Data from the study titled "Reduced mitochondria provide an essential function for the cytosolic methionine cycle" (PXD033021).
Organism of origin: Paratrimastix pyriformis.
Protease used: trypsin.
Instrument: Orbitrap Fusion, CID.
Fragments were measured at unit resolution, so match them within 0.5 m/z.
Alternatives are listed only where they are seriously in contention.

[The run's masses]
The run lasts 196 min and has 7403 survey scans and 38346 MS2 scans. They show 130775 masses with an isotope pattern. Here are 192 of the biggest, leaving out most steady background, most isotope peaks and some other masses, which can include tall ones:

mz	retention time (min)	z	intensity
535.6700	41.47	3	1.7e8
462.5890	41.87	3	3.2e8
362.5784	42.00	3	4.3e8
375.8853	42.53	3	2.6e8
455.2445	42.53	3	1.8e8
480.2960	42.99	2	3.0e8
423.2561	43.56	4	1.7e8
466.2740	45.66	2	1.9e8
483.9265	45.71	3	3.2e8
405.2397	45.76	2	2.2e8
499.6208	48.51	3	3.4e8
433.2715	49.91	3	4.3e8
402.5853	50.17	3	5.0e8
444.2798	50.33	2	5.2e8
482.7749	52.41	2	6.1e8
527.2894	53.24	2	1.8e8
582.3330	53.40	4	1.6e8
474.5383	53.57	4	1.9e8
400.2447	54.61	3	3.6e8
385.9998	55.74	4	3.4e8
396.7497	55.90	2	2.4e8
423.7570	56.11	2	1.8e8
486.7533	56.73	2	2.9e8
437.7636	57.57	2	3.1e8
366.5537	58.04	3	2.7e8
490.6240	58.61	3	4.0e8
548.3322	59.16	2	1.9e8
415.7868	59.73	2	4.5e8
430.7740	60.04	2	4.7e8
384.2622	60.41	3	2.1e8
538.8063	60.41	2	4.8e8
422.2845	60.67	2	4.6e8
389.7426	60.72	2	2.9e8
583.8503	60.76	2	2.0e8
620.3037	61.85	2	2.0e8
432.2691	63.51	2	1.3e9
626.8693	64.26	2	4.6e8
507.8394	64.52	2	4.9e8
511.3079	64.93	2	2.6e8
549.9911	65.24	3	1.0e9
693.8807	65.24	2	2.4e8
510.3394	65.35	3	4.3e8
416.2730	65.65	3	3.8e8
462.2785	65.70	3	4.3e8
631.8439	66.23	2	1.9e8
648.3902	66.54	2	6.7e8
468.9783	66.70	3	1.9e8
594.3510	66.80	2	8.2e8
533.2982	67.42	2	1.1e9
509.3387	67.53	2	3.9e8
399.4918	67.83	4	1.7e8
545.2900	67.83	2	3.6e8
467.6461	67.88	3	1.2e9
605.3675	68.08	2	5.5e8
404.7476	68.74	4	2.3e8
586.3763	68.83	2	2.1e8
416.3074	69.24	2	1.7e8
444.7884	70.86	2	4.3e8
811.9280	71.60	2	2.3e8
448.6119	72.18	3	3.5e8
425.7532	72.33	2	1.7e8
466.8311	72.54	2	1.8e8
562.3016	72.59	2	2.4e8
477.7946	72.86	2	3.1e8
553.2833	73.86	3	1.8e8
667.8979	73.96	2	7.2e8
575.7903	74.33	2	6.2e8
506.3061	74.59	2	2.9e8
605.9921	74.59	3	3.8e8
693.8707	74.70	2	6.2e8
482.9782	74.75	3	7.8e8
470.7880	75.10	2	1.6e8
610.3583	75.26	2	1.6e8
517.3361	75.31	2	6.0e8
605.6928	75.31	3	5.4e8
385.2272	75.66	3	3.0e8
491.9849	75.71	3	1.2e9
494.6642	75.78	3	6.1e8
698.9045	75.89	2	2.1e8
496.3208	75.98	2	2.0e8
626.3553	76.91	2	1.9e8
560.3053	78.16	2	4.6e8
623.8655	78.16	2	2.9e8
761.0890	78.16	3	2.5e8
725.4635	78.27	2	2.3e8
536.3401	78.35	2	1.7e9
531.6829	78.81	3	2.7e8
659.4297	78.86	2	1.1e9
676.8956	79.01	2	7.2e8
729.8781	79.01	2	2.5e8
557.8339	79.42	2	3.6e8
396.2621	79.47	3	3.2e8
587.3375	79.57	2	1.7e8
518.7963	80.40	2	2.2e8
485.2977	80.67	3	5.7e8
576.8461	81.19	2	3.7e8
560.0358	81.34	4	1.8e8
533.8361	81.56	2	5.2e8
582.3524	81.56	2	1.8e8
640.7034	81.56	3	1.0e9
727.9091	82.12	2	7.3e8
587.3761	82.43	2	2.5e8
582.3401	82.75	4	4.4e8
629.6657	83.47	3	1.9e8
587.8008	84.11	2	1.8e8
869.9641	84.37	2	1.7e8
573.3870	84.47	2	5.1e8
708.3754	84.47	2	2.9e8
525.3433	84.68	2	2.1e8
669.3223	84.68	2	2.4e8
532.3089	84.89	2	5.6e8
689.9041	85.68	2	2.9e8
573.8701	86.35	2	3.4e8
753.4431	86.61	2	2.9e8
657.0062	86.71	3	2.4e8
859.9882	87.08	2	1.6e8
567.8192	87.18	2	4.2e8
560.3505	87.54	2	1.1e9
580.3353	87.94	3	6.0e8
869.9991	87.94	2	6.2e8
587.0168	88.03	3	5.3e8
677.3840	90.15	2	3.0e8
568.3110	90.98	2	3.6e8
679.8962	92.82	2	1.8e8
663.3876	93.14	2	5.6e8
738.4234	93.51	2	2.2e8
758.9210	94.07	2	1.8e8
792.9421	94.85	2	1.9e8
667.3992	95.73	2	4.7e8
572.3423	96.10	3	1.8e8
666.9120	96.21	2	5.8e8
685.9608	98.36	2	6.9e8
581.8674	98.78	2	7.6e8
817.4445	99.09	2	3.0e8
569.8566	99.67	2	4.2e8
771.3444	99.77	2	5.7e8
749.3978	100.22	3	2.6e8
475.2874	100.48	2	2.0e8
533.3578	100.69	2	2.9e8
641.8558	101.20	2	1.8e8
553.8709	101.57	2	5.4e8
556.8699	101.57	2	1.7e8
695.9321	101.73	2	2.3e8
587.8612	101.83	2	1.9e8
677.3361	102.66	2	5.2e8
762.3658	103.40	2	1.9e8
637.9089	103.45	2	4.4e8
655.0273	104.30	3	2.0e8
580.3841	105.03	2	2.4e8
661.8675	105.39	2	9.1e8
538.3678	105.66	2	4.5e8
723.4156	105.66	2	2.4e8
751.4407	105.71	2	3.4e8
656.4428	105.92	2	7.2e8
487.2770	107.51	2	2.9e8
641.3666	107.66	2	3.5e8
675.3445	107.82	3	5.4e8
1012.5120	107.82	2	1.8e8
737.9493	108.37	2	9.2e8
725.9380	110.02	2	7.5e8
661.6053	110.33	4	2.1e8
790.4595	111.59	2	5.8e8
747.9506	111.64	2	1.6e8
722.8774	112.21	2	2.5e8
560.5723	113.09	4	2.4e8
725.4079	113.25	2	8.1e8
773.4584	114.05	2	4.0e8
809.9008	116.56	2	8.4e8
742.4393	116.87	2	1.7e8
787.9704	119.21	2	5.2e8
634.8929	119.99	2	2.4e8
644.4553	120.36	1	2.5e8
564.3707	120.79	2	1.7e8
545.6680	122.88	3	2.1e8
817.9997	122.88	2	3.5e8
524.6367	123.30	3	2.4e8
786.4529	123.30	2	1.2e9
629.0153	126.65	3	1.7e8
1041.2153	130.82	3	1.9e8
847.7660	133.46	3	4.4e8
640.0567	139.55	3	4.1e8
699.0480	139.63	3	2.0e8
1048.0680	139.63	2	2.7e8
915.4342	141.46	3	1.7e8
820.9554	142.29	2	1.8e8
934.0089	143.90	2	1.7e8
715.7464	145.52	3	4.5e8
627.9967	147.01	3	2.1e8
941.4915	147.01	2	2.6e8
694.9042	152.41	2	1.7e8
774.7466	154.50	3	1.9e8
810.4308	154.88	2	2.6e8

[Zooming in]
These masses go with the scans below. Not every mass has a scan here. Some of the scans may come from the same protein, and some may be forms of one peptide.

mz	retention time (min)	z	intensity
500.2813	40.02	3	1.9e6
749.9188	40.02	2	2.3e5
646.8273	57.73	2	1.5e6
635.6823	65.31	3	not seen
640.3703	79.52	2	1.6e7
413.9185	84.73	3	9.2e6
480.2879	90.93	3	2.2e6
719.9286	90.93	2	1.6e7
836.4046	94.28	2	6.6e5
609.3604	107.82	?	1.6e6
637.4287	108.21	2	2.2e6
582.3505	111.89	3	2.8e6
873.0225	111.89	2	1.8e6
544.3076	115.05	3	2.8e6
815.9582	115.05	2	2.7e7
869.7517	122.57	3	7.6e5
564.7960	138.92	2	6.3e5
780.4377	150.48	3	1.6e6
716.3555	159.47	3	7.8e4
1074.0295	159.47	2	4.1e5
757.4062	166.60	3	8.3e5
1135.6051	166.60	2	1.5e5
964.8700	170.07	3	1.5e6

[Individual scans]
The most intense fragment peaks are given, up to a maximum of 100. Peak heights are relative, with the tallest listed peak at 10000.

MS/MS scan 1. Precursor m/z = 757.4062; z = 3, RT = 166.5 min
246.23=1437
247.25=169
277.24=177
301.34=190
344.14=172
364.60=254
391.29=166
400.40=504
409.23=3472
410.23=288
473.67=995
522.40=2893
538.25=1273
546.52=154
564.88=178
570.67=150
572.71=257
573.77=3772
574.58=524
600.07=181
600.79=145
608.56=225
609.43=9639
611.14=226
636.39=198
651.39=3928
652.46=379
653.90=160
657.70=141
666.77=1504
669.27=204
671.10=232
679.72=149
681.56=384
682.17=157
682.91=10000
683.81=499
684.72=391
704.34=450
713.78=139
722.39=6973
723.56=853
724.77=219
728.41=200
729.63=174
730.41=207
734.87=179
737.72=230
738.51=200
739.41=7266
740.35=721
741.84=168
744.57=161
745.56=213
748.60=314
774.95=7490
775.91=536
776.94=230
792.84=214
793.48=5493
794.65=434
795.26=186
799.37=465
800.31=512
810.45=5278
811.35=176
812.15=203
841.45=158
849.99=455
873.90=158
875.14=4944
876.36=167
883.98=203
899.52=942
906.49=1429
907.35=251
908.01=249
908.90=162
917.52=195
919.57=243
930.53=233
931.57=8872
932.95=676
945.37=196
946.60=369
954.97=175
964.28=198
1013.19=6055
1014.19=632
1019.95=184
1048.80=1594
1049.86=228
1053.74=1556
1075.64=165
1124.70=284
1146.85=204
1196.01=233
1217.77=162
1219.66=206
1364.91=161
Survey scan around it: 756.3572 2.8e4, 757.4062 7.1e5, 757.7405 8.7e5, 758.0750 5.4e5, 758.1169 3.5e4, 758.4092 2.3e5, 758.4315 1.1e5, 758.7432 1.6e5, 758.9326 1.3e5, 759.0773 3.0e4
Plausible peptides:
  [TMT6plex]-APATSAAFEAAFLAAEIYAR (confident)
Protein: Uncharacterized protein (PAPYR_12262, A0ABQ8U5T9)
Ion assignments: 246.23 y2, 409.23 y3, 410.23 y3 iso1, 473.67 b8(2+), 522.40 y4, 538.25 b9(2+), 573.77 b10(2+), 609.43 b11(2+), 651.39 y5, 652.46 y5 iso1, 682.91 b12(2+), 704.34 y6-H2O, 722.39 y6, 723.56 y6 iso1, 730.41 b13-H2O(2+), 739.41 b13(2+), 774.95 b14(2+), 793.48 y7, 794.65 y7 iso1, 810.45 b15(2+), 875.14 b16(2+), 906.49 y8, 907.35 y8 iso1, 931.57 b17(2+), 946.60 b8, 1013.19 b18(2+), 1048.80 b19(2+), 1053.74 y9, 1124.70 y10

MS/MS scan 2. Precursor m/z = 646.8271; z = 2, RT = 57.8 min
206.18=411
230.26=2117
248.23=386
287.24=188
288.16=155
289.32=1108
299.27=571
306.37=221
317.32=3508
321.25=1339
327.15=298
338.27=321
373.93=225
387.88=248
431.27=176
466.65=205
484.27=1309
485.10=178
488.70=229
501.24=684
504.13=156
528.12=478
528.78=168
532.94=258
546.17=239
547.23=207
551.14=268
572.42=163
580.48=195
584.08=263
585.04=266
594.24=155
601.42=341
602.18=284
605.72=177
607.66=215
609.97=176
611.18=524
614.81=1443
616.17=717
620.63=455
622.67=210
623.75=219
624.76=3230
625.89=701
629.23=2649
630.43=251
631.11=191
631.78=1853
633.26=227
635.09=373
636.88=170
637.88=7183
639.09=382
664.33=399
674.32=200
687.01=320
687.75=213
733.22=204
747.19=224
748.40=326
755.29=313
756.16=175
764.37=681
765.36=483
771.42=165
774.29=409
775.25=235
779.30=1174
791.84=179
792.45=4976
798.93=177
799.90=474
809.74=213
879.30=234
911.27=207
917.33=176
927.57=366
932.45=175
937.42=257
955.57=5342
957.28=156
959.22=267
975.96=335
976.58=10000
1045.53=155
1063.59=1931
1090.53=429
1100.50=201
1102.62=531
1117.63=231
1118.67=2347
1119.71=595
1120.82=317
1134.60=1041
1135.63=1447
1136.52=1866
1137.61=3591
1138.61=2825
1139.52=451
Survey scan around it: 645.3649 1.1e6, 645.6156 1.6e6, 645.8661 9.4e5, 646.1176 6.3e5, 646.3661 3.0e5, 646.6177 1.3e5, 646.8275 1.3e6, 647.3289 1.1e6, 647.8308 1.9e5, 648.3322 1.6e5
Plausible peptides:
  [TMT6plex]-SPNTYYYR (confident)
Protein: Myb family protein (PAPYR_8036, A0ABQ8UIJ7)
Ion assignments: 289.32 a1, 317.32 b1, 321.25 y2-NH3, 338.27 y2, 484.27 y3-NH3, 485.10 y3-NH3 iso1, 501.24 y3, 601.42 a4, 637.88 precursor-H2O(2+), 664.33 y4, 748.40 y5-NH3, 792.45 b5, 927.57 a6, 955.57 b6, 976.58 y7, 1118.67 b7, 1119.71 b7 iso1

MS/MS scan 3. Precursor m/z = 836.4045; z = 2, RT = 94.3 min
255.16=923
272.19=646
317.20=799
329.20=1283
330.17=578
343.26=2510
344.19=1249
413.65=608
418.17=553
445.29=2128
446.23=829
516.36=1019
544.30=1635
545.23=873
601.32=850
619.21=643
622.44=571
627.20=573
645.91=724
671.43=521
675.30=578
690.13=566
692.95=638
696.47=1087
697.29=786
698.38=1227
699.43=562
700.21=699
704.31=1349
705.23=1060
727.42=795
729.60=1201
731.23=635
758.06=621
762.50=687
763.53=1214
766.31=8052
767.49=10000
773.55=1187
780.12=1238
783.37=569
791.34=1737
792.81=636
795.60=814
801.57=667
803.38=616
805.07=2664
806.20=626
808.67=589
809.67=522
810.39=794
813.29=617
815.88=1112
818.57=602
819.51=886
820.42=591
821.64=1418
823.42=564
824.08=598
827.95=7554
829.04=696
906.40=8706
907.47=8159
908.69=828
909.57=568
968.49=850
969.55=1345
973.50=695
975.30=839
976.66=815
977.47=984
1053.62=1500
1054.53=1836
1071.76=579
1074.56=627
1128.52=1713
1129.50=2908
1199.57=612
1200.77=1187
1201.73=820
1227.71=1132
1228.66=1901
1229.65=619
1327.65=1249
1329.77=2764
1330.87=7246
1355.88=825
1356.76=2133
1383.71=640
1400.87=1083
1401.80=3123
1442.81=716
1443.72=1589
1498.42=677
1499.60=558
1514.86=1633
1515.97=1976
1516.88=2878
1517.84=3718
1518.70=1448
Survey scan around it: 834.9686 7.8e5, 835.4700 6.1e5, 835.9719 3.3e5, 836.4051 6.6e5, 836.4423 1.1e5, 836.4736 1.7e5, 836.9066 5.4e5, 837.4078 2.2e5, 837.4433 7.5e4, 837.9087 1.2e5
Plausible peptides:
  [TMT6plex]-SQVC[Carbamidomethyl]SDFFEAPR (confident)
Protein: mRNA m(6)A methyltransferase (PAPYR_9700, A0ABQ8UAI4)
Ion assignments: 255.16 y2-NH3, 272.19 y2, 317.20 b1, 343.26 y3, 445.29 b2, 446.23 b2 iso1, 516.36 a3, 544.30 b3, 601.32 y5-H2O, 619.21 y5, 704.31 b4, 763.53 a5, 766.31 y6, 773.55 b5-H2O, 791.34 b5, 906.40 b6, 968.49 y8, 1053.62 b7, 1128.52 y9, 1200.77 b8, 1201.73 b8 iso1, 1227.71 y10, 1329.77 b9, 1383.71 b10-NH3

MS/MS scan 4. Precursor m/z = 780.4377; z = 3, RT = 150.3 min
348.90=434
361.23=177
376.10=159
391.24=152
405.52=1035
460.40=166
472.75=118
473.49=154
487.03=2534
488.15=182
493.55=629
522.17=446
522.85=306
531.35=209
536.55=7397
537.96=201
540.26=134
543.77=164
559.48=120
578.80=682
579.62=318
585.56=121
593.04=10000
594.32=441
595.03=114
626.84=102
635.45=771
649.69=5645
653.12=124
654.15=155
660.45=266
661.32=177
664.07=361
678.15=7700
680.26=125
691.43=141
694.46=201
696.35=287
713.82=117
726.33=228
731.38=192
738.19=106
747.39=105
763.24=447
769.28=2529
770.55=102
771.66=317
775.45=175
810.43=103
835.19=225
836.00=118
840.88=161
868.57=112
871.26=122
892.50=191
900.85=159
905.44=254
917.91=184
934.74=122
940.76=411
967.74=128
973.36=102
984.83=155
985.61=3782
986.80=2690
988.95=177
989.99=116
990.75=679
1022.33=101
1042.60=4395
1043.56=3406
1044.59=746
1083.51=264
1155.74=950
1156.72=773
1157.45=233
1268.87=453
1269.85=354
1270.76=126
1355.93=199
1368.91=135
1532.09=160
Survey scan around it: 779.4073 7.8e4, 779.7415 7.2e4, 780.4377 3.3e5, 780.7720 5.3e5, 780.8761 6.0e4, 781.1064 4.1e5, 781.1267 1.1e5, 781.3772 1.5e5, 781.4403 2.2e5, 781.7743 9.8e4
Plausible peptides:
  [TMT6plex]-EVTHLYVLLGPLDEAVWR (confident)
Protein: Uncharacterized protein (PAPYR_12262, A0ABQ8U5T9)
Ion assignments: 348.90 b4(2+), 405.52 b5(2+), 487.03 b6(2+), 493.55 y8(2+), 522.17 y9(2+), 536.55 b7(2+), 578.80 y10(2+), 593.04 b8(2+), 649.69 b9(2+), 660.45 y5, 678.15 b10(2+), 696.35 b4, 905.44 b14(2+), 940.76 b15(2+), 985.61 y8, 986.80 y8 iso1, 1042.60 y9, 1043.56 y9 iso1, 1083.51 b17(2+), 1155.74 y10, 1156.72 y10 iso1, 1268.87 y11, 1269.85 y11 iso1

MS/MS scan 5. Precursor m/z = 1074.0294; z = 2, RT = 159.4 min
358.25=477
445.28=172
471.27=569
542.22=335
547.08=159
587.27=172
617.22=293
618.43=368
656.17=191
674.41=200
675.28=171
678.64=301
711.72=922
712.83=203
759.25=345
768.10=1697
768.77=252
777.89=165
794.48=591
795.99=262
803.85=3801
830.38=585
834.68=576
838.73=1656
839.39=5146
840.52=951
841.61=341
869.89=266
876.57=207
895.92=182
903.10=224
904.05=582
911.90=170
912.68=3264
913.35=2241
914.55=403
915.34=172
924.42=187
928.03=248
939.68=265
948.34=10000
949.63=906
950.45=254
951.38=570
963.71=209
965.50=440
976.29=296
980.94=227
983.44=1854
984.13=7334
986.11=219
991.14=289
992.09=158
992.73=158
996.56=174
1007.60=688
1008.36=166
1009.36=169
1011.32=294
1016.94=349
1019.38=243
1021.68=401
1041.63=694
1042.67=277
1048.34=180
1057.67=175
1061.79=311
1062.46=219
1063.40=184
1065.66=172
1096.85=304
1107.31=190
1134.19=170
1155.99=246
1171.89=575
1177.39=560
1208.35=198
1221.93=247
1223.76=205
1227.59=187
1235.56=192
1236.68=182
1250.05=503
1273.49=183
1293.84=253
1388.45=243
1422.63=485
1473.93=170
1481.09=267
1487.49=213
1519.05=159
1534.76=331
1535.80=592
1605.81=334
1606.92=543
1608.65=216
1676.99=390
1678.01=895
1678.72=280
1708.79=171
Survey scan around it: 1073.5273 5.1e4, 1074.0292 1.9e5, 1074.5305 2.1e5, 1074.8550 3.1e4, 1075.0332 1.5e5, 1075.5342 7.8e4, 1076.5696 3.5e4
Plausible peptides:
  [TMT6plex]-QLGFTDTNEGELAAFAAY (probable)
Protein: Nicotinate phosphoribosyltransferase (PAPYR_260, A0ABQ8UV92)
Ion assignments: 358.25 b1, 542.22 y5, 912.68 y9, 1041.63 y10, 1042.67 y10 iso1, 1534.76 b12, 1605.81 b13

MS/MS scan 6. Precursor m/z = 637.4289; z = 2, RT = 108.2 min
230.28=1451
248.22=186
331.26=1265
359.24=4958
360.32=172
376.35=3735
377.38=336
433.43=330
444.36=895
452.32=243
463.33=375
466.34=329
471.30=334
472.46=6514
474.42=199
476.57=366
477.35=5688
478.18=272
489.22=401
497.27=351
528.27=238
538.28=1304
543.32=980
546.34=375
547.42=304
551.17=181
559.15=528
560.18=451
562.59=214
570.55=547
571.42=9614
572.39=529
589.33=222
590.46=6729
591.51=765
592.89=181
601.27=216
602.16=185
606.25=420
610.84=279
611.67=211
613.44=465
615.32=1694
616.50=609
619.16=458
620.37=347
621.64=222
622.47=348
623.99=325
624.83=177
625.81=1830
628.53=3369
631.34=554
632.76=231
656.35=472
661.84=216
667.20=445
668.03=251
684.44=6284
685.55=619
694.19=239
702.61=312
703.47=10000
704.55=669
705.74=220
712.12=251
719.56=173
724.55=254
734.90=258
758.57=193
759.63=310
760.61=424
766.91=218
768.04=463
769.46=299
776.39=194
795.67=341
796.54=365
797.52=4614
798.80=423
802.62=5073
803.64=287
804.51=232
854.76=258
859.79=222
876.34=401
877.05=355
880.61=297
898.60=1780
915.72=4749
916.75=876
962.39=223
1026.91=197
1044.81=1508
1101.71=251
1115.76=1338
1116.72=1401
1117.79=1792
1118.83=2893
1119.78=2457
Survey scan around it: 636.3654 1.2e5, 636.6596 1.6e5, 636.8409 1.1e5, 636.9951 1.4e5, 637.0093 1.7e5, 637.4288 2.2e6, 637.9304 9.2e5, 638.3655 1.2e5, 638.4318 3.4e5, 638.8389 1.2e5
Plausible peptides:
  [TMT6plex]-ELVILTK[TMT6plex] (confident)
Protein: Myb family protein (PAPYR_8036, A0ABQ8UIJ7)
Ion assignments: 331.26 a1, 359.24 b1, 360.32 b1 iso1, 376.35 y1, 377.38 y1 iso1, 444.36 a2, 472.46 b2, 477.35 y2, 478.18 y2 iso1, 543.32 a3, 571.42 b3, 590.46 y3, 591.51 y3 iso1, 628.53 precursor-H2O(2+), 684.44 b4, 703.47 y4, 704.55 y4 iso1, 797.52 b5, 802.62 y5, 803.64 y5 iso1, 880.61 b6-H2O, 898.60 b6, 915.72 y6, 916.75 y6 iso1

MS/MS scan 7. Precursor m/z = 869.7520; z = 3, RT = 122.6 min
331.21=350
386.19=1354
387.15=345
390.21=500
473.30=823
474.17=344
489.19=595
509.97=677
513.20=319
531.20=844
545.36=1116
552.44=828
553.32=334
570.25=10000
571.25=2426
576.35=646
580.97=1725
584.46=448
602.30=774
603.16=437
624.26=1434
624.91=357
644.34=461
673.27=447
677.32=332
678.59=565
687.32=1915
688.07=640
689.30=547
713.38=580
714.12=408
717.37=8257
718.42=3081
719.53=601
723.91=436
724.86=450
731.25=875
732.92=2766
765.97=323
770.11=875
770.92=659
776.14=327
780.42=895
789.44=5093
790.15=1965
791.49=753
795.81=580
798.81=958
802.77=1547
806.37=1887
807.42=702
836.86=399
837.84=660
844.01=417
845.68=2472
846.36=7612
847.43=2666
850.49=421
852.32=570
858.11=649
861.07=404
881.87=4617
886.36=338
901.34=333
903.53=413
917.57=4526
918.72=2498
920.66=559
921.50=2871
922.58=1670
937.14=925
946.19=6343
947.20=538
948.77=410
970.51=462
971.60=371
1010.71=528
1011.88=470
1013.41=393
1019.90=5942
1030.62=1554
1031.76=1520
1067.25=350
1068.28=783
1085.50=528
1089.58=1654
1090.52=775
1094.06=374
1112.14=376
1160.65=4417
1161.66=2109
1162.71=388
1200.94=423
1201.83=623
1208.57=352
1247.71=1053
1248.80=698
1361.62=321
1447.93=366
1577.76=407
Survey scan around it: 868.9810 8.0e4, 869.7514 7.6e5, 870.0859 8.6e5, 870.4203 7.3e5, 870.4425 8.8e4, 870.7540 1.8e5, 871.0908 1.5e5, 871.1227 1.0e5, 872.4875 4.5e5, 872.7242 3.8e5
Plausible peptides:
  [TMT6plex]-C[Carbamidomethyl]VSTEDPAASC[Carbamidomethyl]GLLAEFPSPNR (confident)
Protein: Rho GTPase activation protein (PAPYR_9731, A0ABQ8UBS4)
Ion assignments: 386.19 y3, 387.15 y3 iso1, 390.21 b1, 473.30 y4, 474.17 y4 iso1, 489.19 b2, 545.36 b8(2+), 552.44 y5-H2O, 570.25 y5, 571.25 y5 iso1, 576.35 b3, 580.97 b9(2+), 677.32 b4, 717.37 y6, 718.42 y6 iso1, 732.92 b12(2+), 780.42 b13-H2O(2+), 789.44 b13(2+), 806.37 b5, 807.42 b5 iso1, 844.01 y16(2+), 846.36 y7, 847.43 y7 iso1, 881.87 b15(2+), 903.53 b6-H2O, 917.57 y8, 918.72 y8 iso1, 921.50 b6, 922.58 b6 iso1, 937.14 b16-H2O(2+), 946.19 b16(2+), 1019.90 b17(2+), 1030.62 y9, 1089.58 b8, 1090.52 b8 iso1, 1160.65 b9, 1161.66 b9 iso1, 1247.71 b10, 1248.80 b10 iso1, 1447.93 y13, 1577.76 b13

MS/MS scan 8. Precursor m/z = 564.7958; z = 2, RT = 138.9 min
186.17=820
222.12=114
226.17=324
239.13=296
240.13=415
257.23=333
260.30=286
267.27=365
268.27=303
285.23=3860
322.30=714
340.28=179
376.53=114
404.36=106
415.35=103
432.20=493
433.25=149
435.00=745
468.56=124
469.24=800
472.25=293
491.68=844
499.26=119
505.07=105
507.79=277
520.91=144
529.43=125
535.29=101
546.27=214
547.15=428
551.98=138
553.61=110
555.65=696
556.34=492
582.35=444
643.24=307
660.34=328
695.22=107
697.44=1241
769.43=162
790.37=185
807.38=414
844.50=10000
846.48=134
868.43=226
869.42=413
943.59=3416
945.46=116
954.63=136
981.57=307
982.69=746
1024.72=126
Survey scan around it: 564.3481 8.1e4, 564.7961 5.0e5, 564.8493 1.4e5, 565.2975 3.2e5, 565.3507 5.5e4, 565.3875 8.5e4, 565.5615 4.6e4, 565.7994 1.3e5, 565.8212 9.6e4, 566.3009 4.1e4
Plausible peptides:
  NAVFDLFFR (confident)
Protein: Nicotinate phosphoribosyltransferase (PAPYR_260, A0ABQ8UV92)
Ion assignments: 186.17 b2, 257.23 a3, 267.27 b3-H2O, 285.23 b3, 322.30 y2, 432.20 b4, 433.25 b4 iso1, 469.24 y3, 472.25 y7(2+), 507.79 y8(2+), 547.15 b5, 582.35 y4, 643.24 b6-NH3, 660.34 b6, 697.44 y5, 807.38 b7, 844.50 y6, 943.59 y7

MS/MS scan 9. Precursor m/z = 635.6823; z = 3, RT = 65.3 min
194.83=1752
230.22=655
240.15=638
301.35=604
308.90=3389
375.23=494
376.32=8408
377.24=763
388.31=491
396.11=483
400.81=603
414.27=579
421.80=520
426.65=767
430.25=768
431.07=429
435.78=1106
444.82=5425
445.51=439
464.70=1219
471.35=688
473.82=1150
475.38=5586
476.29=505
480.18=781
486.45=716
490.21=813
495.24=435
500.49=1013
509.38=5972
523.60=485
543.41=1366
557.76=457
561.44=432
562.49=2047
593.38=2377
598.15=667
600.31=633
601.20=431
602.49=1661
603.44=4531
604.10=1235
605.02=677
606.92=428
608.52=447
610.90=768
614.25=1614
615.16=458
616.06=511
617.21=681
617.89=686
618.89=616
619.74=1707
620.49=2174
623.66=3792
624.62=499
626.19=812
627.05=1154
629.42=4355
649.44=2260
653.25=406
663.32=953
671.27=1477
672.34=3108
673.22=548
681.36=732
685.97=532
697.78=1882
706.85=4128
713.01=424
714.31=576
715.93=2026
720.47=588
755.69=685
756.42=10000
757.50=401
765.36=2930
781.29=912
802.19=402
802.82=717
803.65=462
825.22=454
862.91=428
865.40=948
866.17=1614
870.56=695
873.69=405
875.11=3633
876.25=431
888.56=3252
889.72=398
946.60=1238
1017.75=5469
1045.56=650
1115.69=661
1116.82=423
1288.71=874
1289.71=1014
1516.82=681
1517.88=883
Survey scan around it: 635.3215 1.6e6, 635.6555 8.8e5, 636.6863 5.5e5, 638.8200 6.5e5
Plausible peptides:
  [TMT6plex]-STSDPTQAPAASSVK[TMT6plex] (confident)
Protein: Uncharacterized protein (PAPYR_695, A0ABQ8UU77)
Ion assignments: 376.32 y1, 377.24 y1 iso1, 435.78 y7-H2O(2+), 444.82 y7(2+), 464.70 b7-H2O(2+), 473.82 b7(2+), 475.38 y2, 476.29 y2 iso1, 500.49 b8-H2O(2+), 509.38 b8(2+), 562.49 y3, 593.38 b10(2+), 649.44 y4, 663.32 b12-H2O(2+), 672.34 b12(2+), 706.85 b13-H2O(2+), 715.93 b13(2+), 720.47 y5, 756.42 b14-H2O(2+), 765.36 b14(2+), 870.56 y7-H2O, 888.56 y7, 889.72 y7 iso1, 946.60 b7

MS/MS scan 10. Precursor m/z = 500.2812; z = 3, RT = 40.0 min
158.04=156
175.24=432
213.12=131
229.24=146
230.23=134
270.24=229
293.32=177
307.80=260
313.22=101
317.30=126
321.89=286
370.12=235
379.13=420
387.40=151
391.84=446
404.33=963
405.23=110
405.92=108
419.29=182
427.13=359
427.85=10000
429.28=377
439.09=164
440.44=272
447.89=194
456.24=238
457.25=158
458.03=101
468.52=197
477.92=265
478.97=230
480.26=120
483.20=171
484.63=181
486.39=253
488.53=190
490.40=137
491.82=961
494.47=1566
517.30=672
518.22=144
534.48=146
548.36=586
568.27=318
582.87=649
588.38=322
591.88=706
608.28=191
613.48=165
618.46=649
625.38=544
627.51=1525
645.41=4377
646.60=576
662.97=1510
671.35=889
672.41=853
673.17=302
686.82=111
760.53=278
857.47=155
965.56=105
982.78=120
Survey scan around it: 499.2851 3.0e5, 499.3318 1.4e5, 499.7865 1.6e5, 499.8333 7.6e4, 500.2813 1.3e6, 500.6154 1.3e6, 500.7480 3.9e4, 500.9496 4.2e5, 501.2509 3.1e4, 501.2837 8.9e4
Plausible peptides:
  [TMT6plex]-RAQGPDGAISAAR (confident)
Protein: Nicotinate phosphoribosyltransferase (PAPYR_260, A0ABQ8UV92)
Ion assignments: 175.24 y1, 321.89 b4(2+), 404.33 y4, 405.23 y4 iso1, 427.85 b6(2+), 456.24 b7(2+), 491.82 b8(2+), 494.47 precursor-H2O(3+), 517.30 y5, 518.22 y5 iso1, 582.87 b10-H2O(2+), 588.38 y6, 591.88 b10(2+), 618.46 b11-H2O(2+), 625.38 b4-NH3, 627.51 b11(2+), 645.41 y7, 646.60 y7 iso1, 662.97 b12(2+), 760.53 y8

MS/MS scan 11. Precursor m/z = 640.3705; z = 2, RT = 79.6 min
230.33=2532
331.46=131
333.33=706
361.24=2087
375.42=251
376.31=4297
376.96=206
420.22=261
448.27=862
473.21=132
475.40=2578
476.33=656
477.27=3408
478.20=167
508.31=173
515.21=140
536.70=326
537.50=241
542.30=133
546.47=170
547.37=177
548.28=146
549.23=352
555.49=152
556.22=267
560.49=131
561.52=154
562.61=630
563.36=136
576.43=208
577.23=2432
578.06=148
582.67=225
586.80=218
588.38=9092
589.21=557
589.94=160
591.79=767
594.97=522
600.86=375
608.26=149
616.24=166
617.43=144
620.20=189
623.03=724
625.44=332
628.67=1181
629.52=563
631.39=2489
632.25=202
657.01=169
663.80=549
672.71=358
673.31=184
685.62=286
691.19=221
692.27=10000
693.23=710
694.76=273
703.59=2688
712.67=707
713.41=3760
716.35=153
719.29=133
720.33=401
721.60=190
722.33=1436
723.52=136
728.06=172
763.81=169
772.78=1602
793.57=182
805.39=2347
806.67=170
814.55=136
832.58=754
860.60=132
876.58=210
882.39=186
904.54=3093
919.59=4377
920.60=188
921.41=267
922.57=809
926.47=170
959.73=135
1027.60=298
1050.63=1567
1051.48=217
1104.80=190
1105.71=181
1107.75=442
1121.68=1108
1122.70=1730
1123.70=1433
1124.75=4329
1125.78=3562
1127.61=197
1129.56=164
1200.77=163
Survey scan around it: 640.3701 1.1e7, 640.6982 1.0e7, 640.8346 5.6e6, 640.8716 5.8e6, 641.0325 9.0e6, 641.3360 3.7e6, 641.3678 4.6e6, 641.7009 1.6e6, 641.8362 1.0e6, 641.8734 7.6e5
Plausible peptides:
  [TMT6plex]-MSEDIVK[TMT6plex] (confident)
Protein: Nicotinate phosphoribosyltransferase (PAPYR_260, A0ABQ8UV92)
Ion assignments: 333.33 a1, 361.24 b1, 376.31 y1, 420.22 a2, 448.27 b2, 475.40 y2, 476.33 y2 iso1, 549.23 a3, 577.23 b3, 578.06 b3 iso1, 588.38 y3, 589.21 y3 iso1, 631.39 precursor-H2O(2+), 685.62 y4-H2O, 692.27 b4, 693.23 b4 iso1, 703.59 y4, 805.39 b5, 832.58 y5, 876.58 a6, 904.54 b6, 919.59 y6, 920.60 y6 iso1

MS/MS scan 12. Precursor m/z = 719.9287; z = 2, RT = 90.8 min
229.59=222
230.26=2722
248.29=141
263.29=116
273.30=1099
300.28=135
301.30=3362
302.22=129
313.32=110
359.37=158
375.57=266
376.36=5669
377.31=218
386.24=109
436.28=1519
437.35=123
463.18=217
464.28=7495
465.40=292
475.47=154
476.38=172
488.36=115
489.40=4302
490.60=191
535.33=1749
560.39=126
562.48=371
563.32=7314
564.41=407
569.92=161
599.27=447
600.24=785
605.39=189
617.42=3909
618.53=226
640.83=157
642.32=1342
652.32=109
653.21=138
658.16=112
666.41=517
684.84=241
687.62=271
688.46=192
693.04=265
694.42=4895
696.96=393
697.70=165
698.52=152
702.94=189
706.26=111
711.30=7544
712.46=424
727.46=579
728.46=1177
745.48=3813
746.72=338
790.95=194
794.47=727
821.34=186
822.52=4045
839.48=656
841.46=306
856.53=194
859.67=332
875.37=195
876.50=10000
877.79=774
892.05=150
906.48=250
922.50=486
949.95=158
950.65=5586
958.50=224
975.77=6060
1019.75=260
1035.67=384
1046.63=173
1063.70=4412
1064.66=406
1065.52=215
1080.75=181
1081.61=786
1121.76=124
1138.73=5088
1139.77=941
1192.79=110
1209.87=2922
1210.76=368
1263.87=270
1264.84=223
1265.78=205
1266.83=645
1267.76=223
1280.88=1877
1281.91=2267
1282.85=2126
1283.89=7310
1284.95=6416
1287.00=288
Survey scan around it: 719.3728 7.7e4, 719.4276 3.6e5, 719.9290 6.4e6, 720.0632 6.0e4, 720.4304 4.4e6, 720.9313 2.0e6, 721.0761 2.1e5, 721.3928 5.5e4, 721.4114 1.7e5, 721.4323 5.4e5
Plausible peptides:
  [TMT6plex]-AYVMQQLK[TMT6plex] (confident)
Protein: Nicotinate phosphoribosyltransferase (PAPYR_260, A0ABQ8UV92)
Ion assignments: 273.30 a1, 301.30 b1, 376.36 y1, 377.31 y1 iso1, 436.28 a2, 464.28 b2, 465.40 b2 iso1, 489.40 y2, 490.60 y2 iso1, 535.33 a3, 563.32 b3, 564.41 b3 iso1, 617.42 y3, 618.53 y3 iso1, 666.41 a4, 694.42 b4, 711.30 precursor-H2O(2+), 728.46 y4-NH3, 745.48 y4, 794.47 a5, 822.52 b5, 876.50 y5, 950.65 b6, 975.77 y6, 1035.67 a7, 1063.70 b7, 1064.66 b7 iso1, 1138.73 y7, 1139.77 y7 iso1

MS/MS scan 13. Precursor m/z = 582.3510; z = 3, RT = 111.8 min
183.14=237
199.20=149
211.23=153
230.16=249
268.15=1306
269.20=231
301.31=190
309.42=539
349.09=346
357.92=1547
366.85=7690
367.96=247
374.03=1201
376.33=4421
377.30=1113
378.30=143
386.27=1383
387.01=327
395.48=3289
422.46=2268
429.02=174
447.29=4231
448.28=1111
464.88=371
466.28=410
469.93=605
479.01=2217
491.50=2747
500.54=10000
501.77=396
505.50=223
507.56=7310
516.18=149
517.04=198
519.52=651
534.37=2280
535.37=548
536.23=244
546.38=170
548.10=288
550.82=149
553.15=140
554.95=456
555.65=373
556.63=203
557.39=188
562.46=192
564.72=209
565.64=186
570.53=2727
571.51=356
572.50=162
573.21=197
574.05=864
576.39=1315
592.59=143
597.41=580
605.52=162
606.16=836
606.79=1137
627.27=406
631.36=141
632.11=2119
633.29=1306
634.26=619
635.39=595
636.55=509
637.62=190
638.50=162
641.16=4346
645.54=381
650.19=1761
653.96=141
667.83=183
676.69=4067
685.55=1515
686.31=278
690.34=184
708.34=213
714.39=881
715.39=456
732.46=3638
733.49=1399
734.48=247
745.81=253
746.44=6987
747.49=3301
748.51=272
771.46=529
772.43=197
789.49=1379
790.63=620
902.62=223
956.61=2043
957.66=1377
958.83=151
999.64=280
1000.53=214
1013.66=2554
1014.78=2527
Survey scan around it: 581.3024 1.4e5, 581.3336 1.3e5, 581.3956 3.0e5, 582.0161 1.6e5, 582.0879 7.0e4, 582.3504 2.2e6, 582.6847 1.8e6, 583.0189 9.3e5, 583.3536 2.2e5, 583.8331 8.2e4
Plausible peptides:
  [TMT6plex]-AFGQLPLGPTSAK[TMT6plex] (confident)
Protein: Uncharacterized protein (PAPYR_12262, A0ABQ8U5T9)
Ion assignments: 366.85 y5(2+), 376.33 y1, 377.30 y1 iso1, 386.27 y6-H2O(2+), 395.48 y6(2+), 422.46 b6(2+), 447.29 y2, 479.01 b7(2+), 491.50 y8-H2O(2+), 500.54 y8(2+), 507.56 b8(2+), 534.37 y3, 535.37 y3 iso1, 576.39 precursor-H2O(3+), 597.41 b10-H2O(2+), 606.79 b10(2+), 650.19 b11(2+), 676.69 b12-H2O(2+), 685.55 b12(2+), 732.46 y5, 733.49 y5 iso1, 746.44 b5, 747.49 b5 iso1, 771.46 y6-H2O, 772.43 y6-H2O iso1, 789.49 y6, 790.63 y6 iso1, 902.62 y7, 956.61 b7, 957.66 b7 iso1, 999.64 y8, 1000.53 y8 iso1, 1013.66 b8

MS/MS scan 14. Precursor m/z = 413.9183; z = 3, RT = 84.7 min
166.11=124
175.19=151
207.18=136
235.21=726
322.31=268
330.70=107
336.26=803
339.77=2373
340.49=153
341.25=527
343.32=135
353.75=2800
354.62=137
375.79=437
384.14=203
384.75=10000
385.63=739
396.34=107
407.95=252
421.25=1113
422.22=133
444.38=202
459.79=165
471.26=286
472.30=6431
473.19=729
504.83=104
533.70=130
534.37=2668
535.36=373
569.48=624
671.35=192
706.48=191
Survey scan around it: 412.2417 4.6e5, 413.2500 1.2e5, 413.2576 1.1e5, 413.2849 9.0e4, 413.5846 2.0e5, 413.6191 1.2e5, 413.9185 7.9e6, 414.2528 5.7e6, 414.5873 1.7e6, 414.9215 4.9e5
Plausible peptides:
  [TMT6plex]-LEPHLVFR (confident)
Protein: Uncharacterized protein (PAPYR_12262, A0ABQ8U5T9)
Ion assignments: 322.31 y2, 336.26 y5(2+), 353.75 b4(2+), 375.79 y6-H2O(2+), 384.75 y6(2+), 407.95 precursor-H2O(3+), 421.25 y3, 422.22 y3 iso1, 444.38 a2, 472.30 b2, 473.19 b2 iso1, 534.37 y4, 535.36 y4 iso1, 569.48 b3, 706.48 b4

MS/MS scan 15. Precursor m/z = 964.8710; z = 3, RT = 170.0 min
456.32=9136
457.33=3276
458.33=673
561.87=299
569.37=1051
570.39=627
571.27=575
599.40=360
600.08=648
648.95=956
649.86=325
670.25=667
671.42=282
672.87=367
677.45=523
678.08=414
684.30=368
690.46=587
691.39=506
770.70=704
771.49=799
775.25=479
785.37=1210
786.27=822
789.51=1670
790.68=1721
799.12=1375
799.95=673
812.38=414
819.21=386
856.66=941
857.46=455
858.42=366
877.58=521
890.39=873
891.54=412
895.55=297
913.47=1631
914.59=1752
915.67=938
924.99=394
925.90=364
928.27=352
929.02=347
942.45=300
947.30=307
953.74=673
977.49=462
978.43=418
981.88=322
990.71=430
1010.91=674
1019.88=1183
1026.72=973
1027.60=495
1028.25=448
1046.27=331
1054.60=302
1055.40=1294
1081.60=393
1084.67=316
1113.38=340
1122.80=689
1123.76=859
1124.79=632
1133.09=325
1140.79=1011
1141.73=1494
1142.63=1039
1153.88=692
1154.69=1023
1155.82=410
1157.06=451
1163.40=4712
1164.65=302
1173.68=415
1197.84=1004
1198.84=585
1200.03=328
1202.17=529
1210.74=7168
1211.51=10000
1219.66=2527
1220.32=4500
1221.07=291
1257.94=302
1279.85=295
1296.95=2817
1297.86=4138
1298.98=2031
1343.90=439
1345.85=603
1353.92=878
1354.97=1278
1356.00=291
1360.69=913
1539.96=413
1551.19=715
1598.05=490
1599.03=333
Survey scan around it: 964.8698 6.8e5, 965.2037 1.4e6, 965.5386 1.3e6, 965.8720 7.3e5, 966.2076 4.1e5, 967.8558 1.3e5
Plausible peptides:
  [TMT6plex]-ISFLVTSYGVGPVSTELGADTLPLAR (confident)
Protein: Uncharacterized protein (PAPYR_12262, A0ABQ8U5T9)
Ion assignments: 456.32 y4, 457.33 y4 iso1, 569.37 y5, 648.95 b10(2+), 690.46 b4, 771.49 b5-H2O, 785.37 y7, 789.51 b5, 799.12 y16(2+), 856.66 y8, 890.39 b6, 891.54 b6 iso1, 895.55 y9-H2O, 913.47 y9, 977.49 b7, 1026.72 y10, 1027.60 y10 iso1, 1140.79 b8, 1197.84 b9, 1198.84 b9 iso1, 1296.95 b10, 1353.92 b11, 1539.96 y15

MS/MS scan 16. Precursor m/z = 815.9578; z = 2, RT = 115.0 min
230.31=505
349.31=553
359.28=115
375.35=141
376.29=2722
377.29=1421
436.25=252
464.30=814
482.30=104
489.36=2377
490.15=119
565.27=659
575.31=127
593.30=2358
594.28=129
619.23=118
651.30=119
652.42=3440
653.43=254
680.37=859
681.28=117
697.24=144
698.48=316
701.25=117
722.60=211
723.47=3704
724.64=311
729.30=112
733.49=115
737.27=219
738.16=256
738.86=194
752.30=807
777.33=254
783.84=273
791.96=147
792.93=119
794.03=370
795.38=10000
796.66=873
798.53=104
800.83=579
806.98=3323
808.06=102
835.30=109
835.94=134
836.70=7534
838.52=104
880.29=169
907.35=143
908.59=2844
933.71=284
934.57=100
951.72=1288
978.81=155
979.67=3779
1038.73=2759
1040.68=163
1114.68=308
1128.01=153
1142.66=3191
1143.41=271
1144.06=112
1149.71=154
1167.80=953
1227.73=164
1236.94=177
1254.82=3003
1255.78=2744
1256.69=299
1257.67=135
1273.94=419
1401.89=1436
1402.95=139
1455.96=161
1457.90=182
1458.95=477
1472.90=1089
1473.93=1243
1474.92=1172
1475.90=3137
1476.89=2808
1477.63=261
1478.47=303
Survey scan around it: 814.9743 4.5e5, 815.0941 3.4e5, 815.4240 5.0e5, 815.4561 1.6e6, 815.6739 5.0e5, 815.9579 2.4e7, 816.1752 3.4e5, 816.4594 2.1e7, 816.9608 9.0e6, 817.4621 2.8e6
Plausible peptides:
  [TMT6plex]-FSESDIAYLK[TMT6plex] (confident)
Protein: Nicotinate phosphoribosyltransferase (PAPYR_260, A0ABQ8UV92)
Ion assignments: 349.31 a1, 376.29 y1, 436.25 a2, 464.30 b2, 489.36 y2, 565.27 a3, 593.30 b3, 594.28 b3 iso1, 652.42 y3, 653.43 y3 iso1, 680.37 b4, 681.28 b4 iso1, 723.47 y4, 724.64 y4 iso1, 777.33 b5-H2O, 795.38 b5, 806.98 precursor-H2O(2+), 836.70 y5, 908.59 b6, 933.71 y6-H2O, 951.72 y6, 979.67 b7, 1038.73 y7, 1114.68 a8, 1142.66 b8, 1167.80 y8, 1254.82 y9

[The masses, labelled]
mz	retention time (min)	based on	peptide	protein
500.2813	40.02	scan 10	[TMT6plex]-RAQGPDGAISAAR	Nicotinate phosphoribosyltransferase (A0ABQ8UV92)
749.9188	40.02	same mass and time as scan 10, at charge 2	[TMT6plex]-RAQGPDGAISAAR	Nicotinate phosphoribosyltransferase (A0ABQ8UV92)
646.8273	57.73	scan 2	[TMT6plex]-SPNTYYYR	Myb family protein (A0ABQ8UIJ7)
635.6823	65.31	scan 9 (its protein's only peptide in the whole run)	[TMT6plex]-STSDPTQAPAASSVK[TMT6plex]	Uncharacterized protein (A0ABQ8UU77) (rests on one peptide)
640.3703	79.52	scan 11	[TMT6plex]-MSEDIVK[TMT6plex]	Nicotinate phosphoribosyltransferase (A0ABQ8UV92)
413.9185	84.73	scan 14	[TMT6plex]-LEPHLVFR	Uncharacterized protein (A0ABQ8U5T9)
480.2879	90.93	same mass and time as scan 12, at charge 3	[TMT6plex]-AYVMQQLK[TMT6plex]	Nicotinate phosphoribosyltransferase (A0ABQ8UV92)
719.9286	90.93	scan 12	[TMT6plex]-AYVMQQLK[TMT6plex]	Nicotinate phosphoribosyltransferase (A0ABQ8UV92)
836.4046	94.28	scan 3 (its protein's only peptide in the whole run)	[TMT6plex]-SQVC[Carbamidomethyl]SDFFEAPR	mRNA m(6)A methyltransferase (A0ABQ8UAI4) (rests on one peptide)
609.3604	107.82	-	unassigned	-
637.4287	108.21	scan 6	[TMT6plex]-ELVILTK[TMT6plex]	Myb family protein (A0ABQ8UIJ7)
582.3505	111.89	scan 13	[TMT6plex]-AFGQLPLGPTSAK[TMT6plex]	Uncharacterized protein (A0ABQ8U5T9)
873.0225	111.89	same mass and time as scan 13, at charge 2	[TMT6plex]-AFGQLPLGPTSAK[TMT6plex]	Uncharacterized protein (A0ABQ8U5T9)
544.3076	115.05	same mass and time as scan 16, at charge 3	[TMT6plex]-FSESDIAYLK[TMT6plex]	Nicotinate phosphoribosyltransferase (A0ABQ8UV92)
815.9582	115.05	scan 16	[TMT6plex]-FSESDIAYLK[TMT6plex]	Nicotinate phosphoribosyltransferase (A0ABQ8UV92)
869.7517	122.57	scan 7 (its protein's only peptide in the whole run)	[TMT6plex]-C[Carbamidomethyl]VSTEDPAASC[Carbamidomethyl]GLLAEFPSPNR	Rho GTPase activation protein (A0ABQ8UBS4) (rests on one peptide)
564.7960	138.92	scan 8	NAVFDLFFR	Nicotinate phosphoribosyltransferase (A0ABQ8UV92)
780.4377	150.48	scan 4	[TMT6plex]-EVTHLYVLLGPLDEAVWR	Uncharacterized protein (A0ABQ8U5T9)
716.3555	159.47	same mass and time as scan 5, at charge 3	[TMT6plex]-QLGFTDTNEGELAAFAAY	Nicotinate phosphoribosyltransferase (A0ABQ8UV92)
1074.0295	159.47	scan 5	[TMT6plex]-QLGFTDTNEGELAAFAAY	Nicotinate phosphoribosyltransferase (A0ABQ8UV92)
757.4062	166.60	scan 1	[TMT6plex]-APATSAAFEAAFLAAEIYAR	Uncharacterized protein (A0ABQ8U5T9)
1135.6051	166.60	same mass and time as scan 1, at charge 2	[TMT6plex]-APATSAAFEAAFLAAEIYAR	Uncharacterized protein (A0ABQ8U5T9)
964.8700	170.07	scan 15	[TMT6plex]-ISFLVTSYGVGPVSTELGADTLPLAR	Uncharacterized protein (A0ABQ8U5T9)

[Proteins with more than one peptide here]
- Scans 1, 4, 13, 14 and 15: 5 peptides of Uncharacterized protein (PAPYR_12262, A0ABQ8U5T9). These scans cover residues 47-80, 91-110, 112-124 and 167-184 of its 366 residues.
- Scans 2 and 6: 2 peptides of Myb family protein (PAPYR_8036, A0ABQ8UIJ7). These scans cover residues 54-61 and 344-350 of its 427 residues.
- Scans 5, 8, 10, 11, 12 and 16: 6 peptides of Nicotinate phosphoribosyltransferase (PAPYR_260, A0ABQ8UV92). These scans cover residues 38-46, 72-81, 171-183, 251-268, 401-407 and 491-498 of its 539 residues.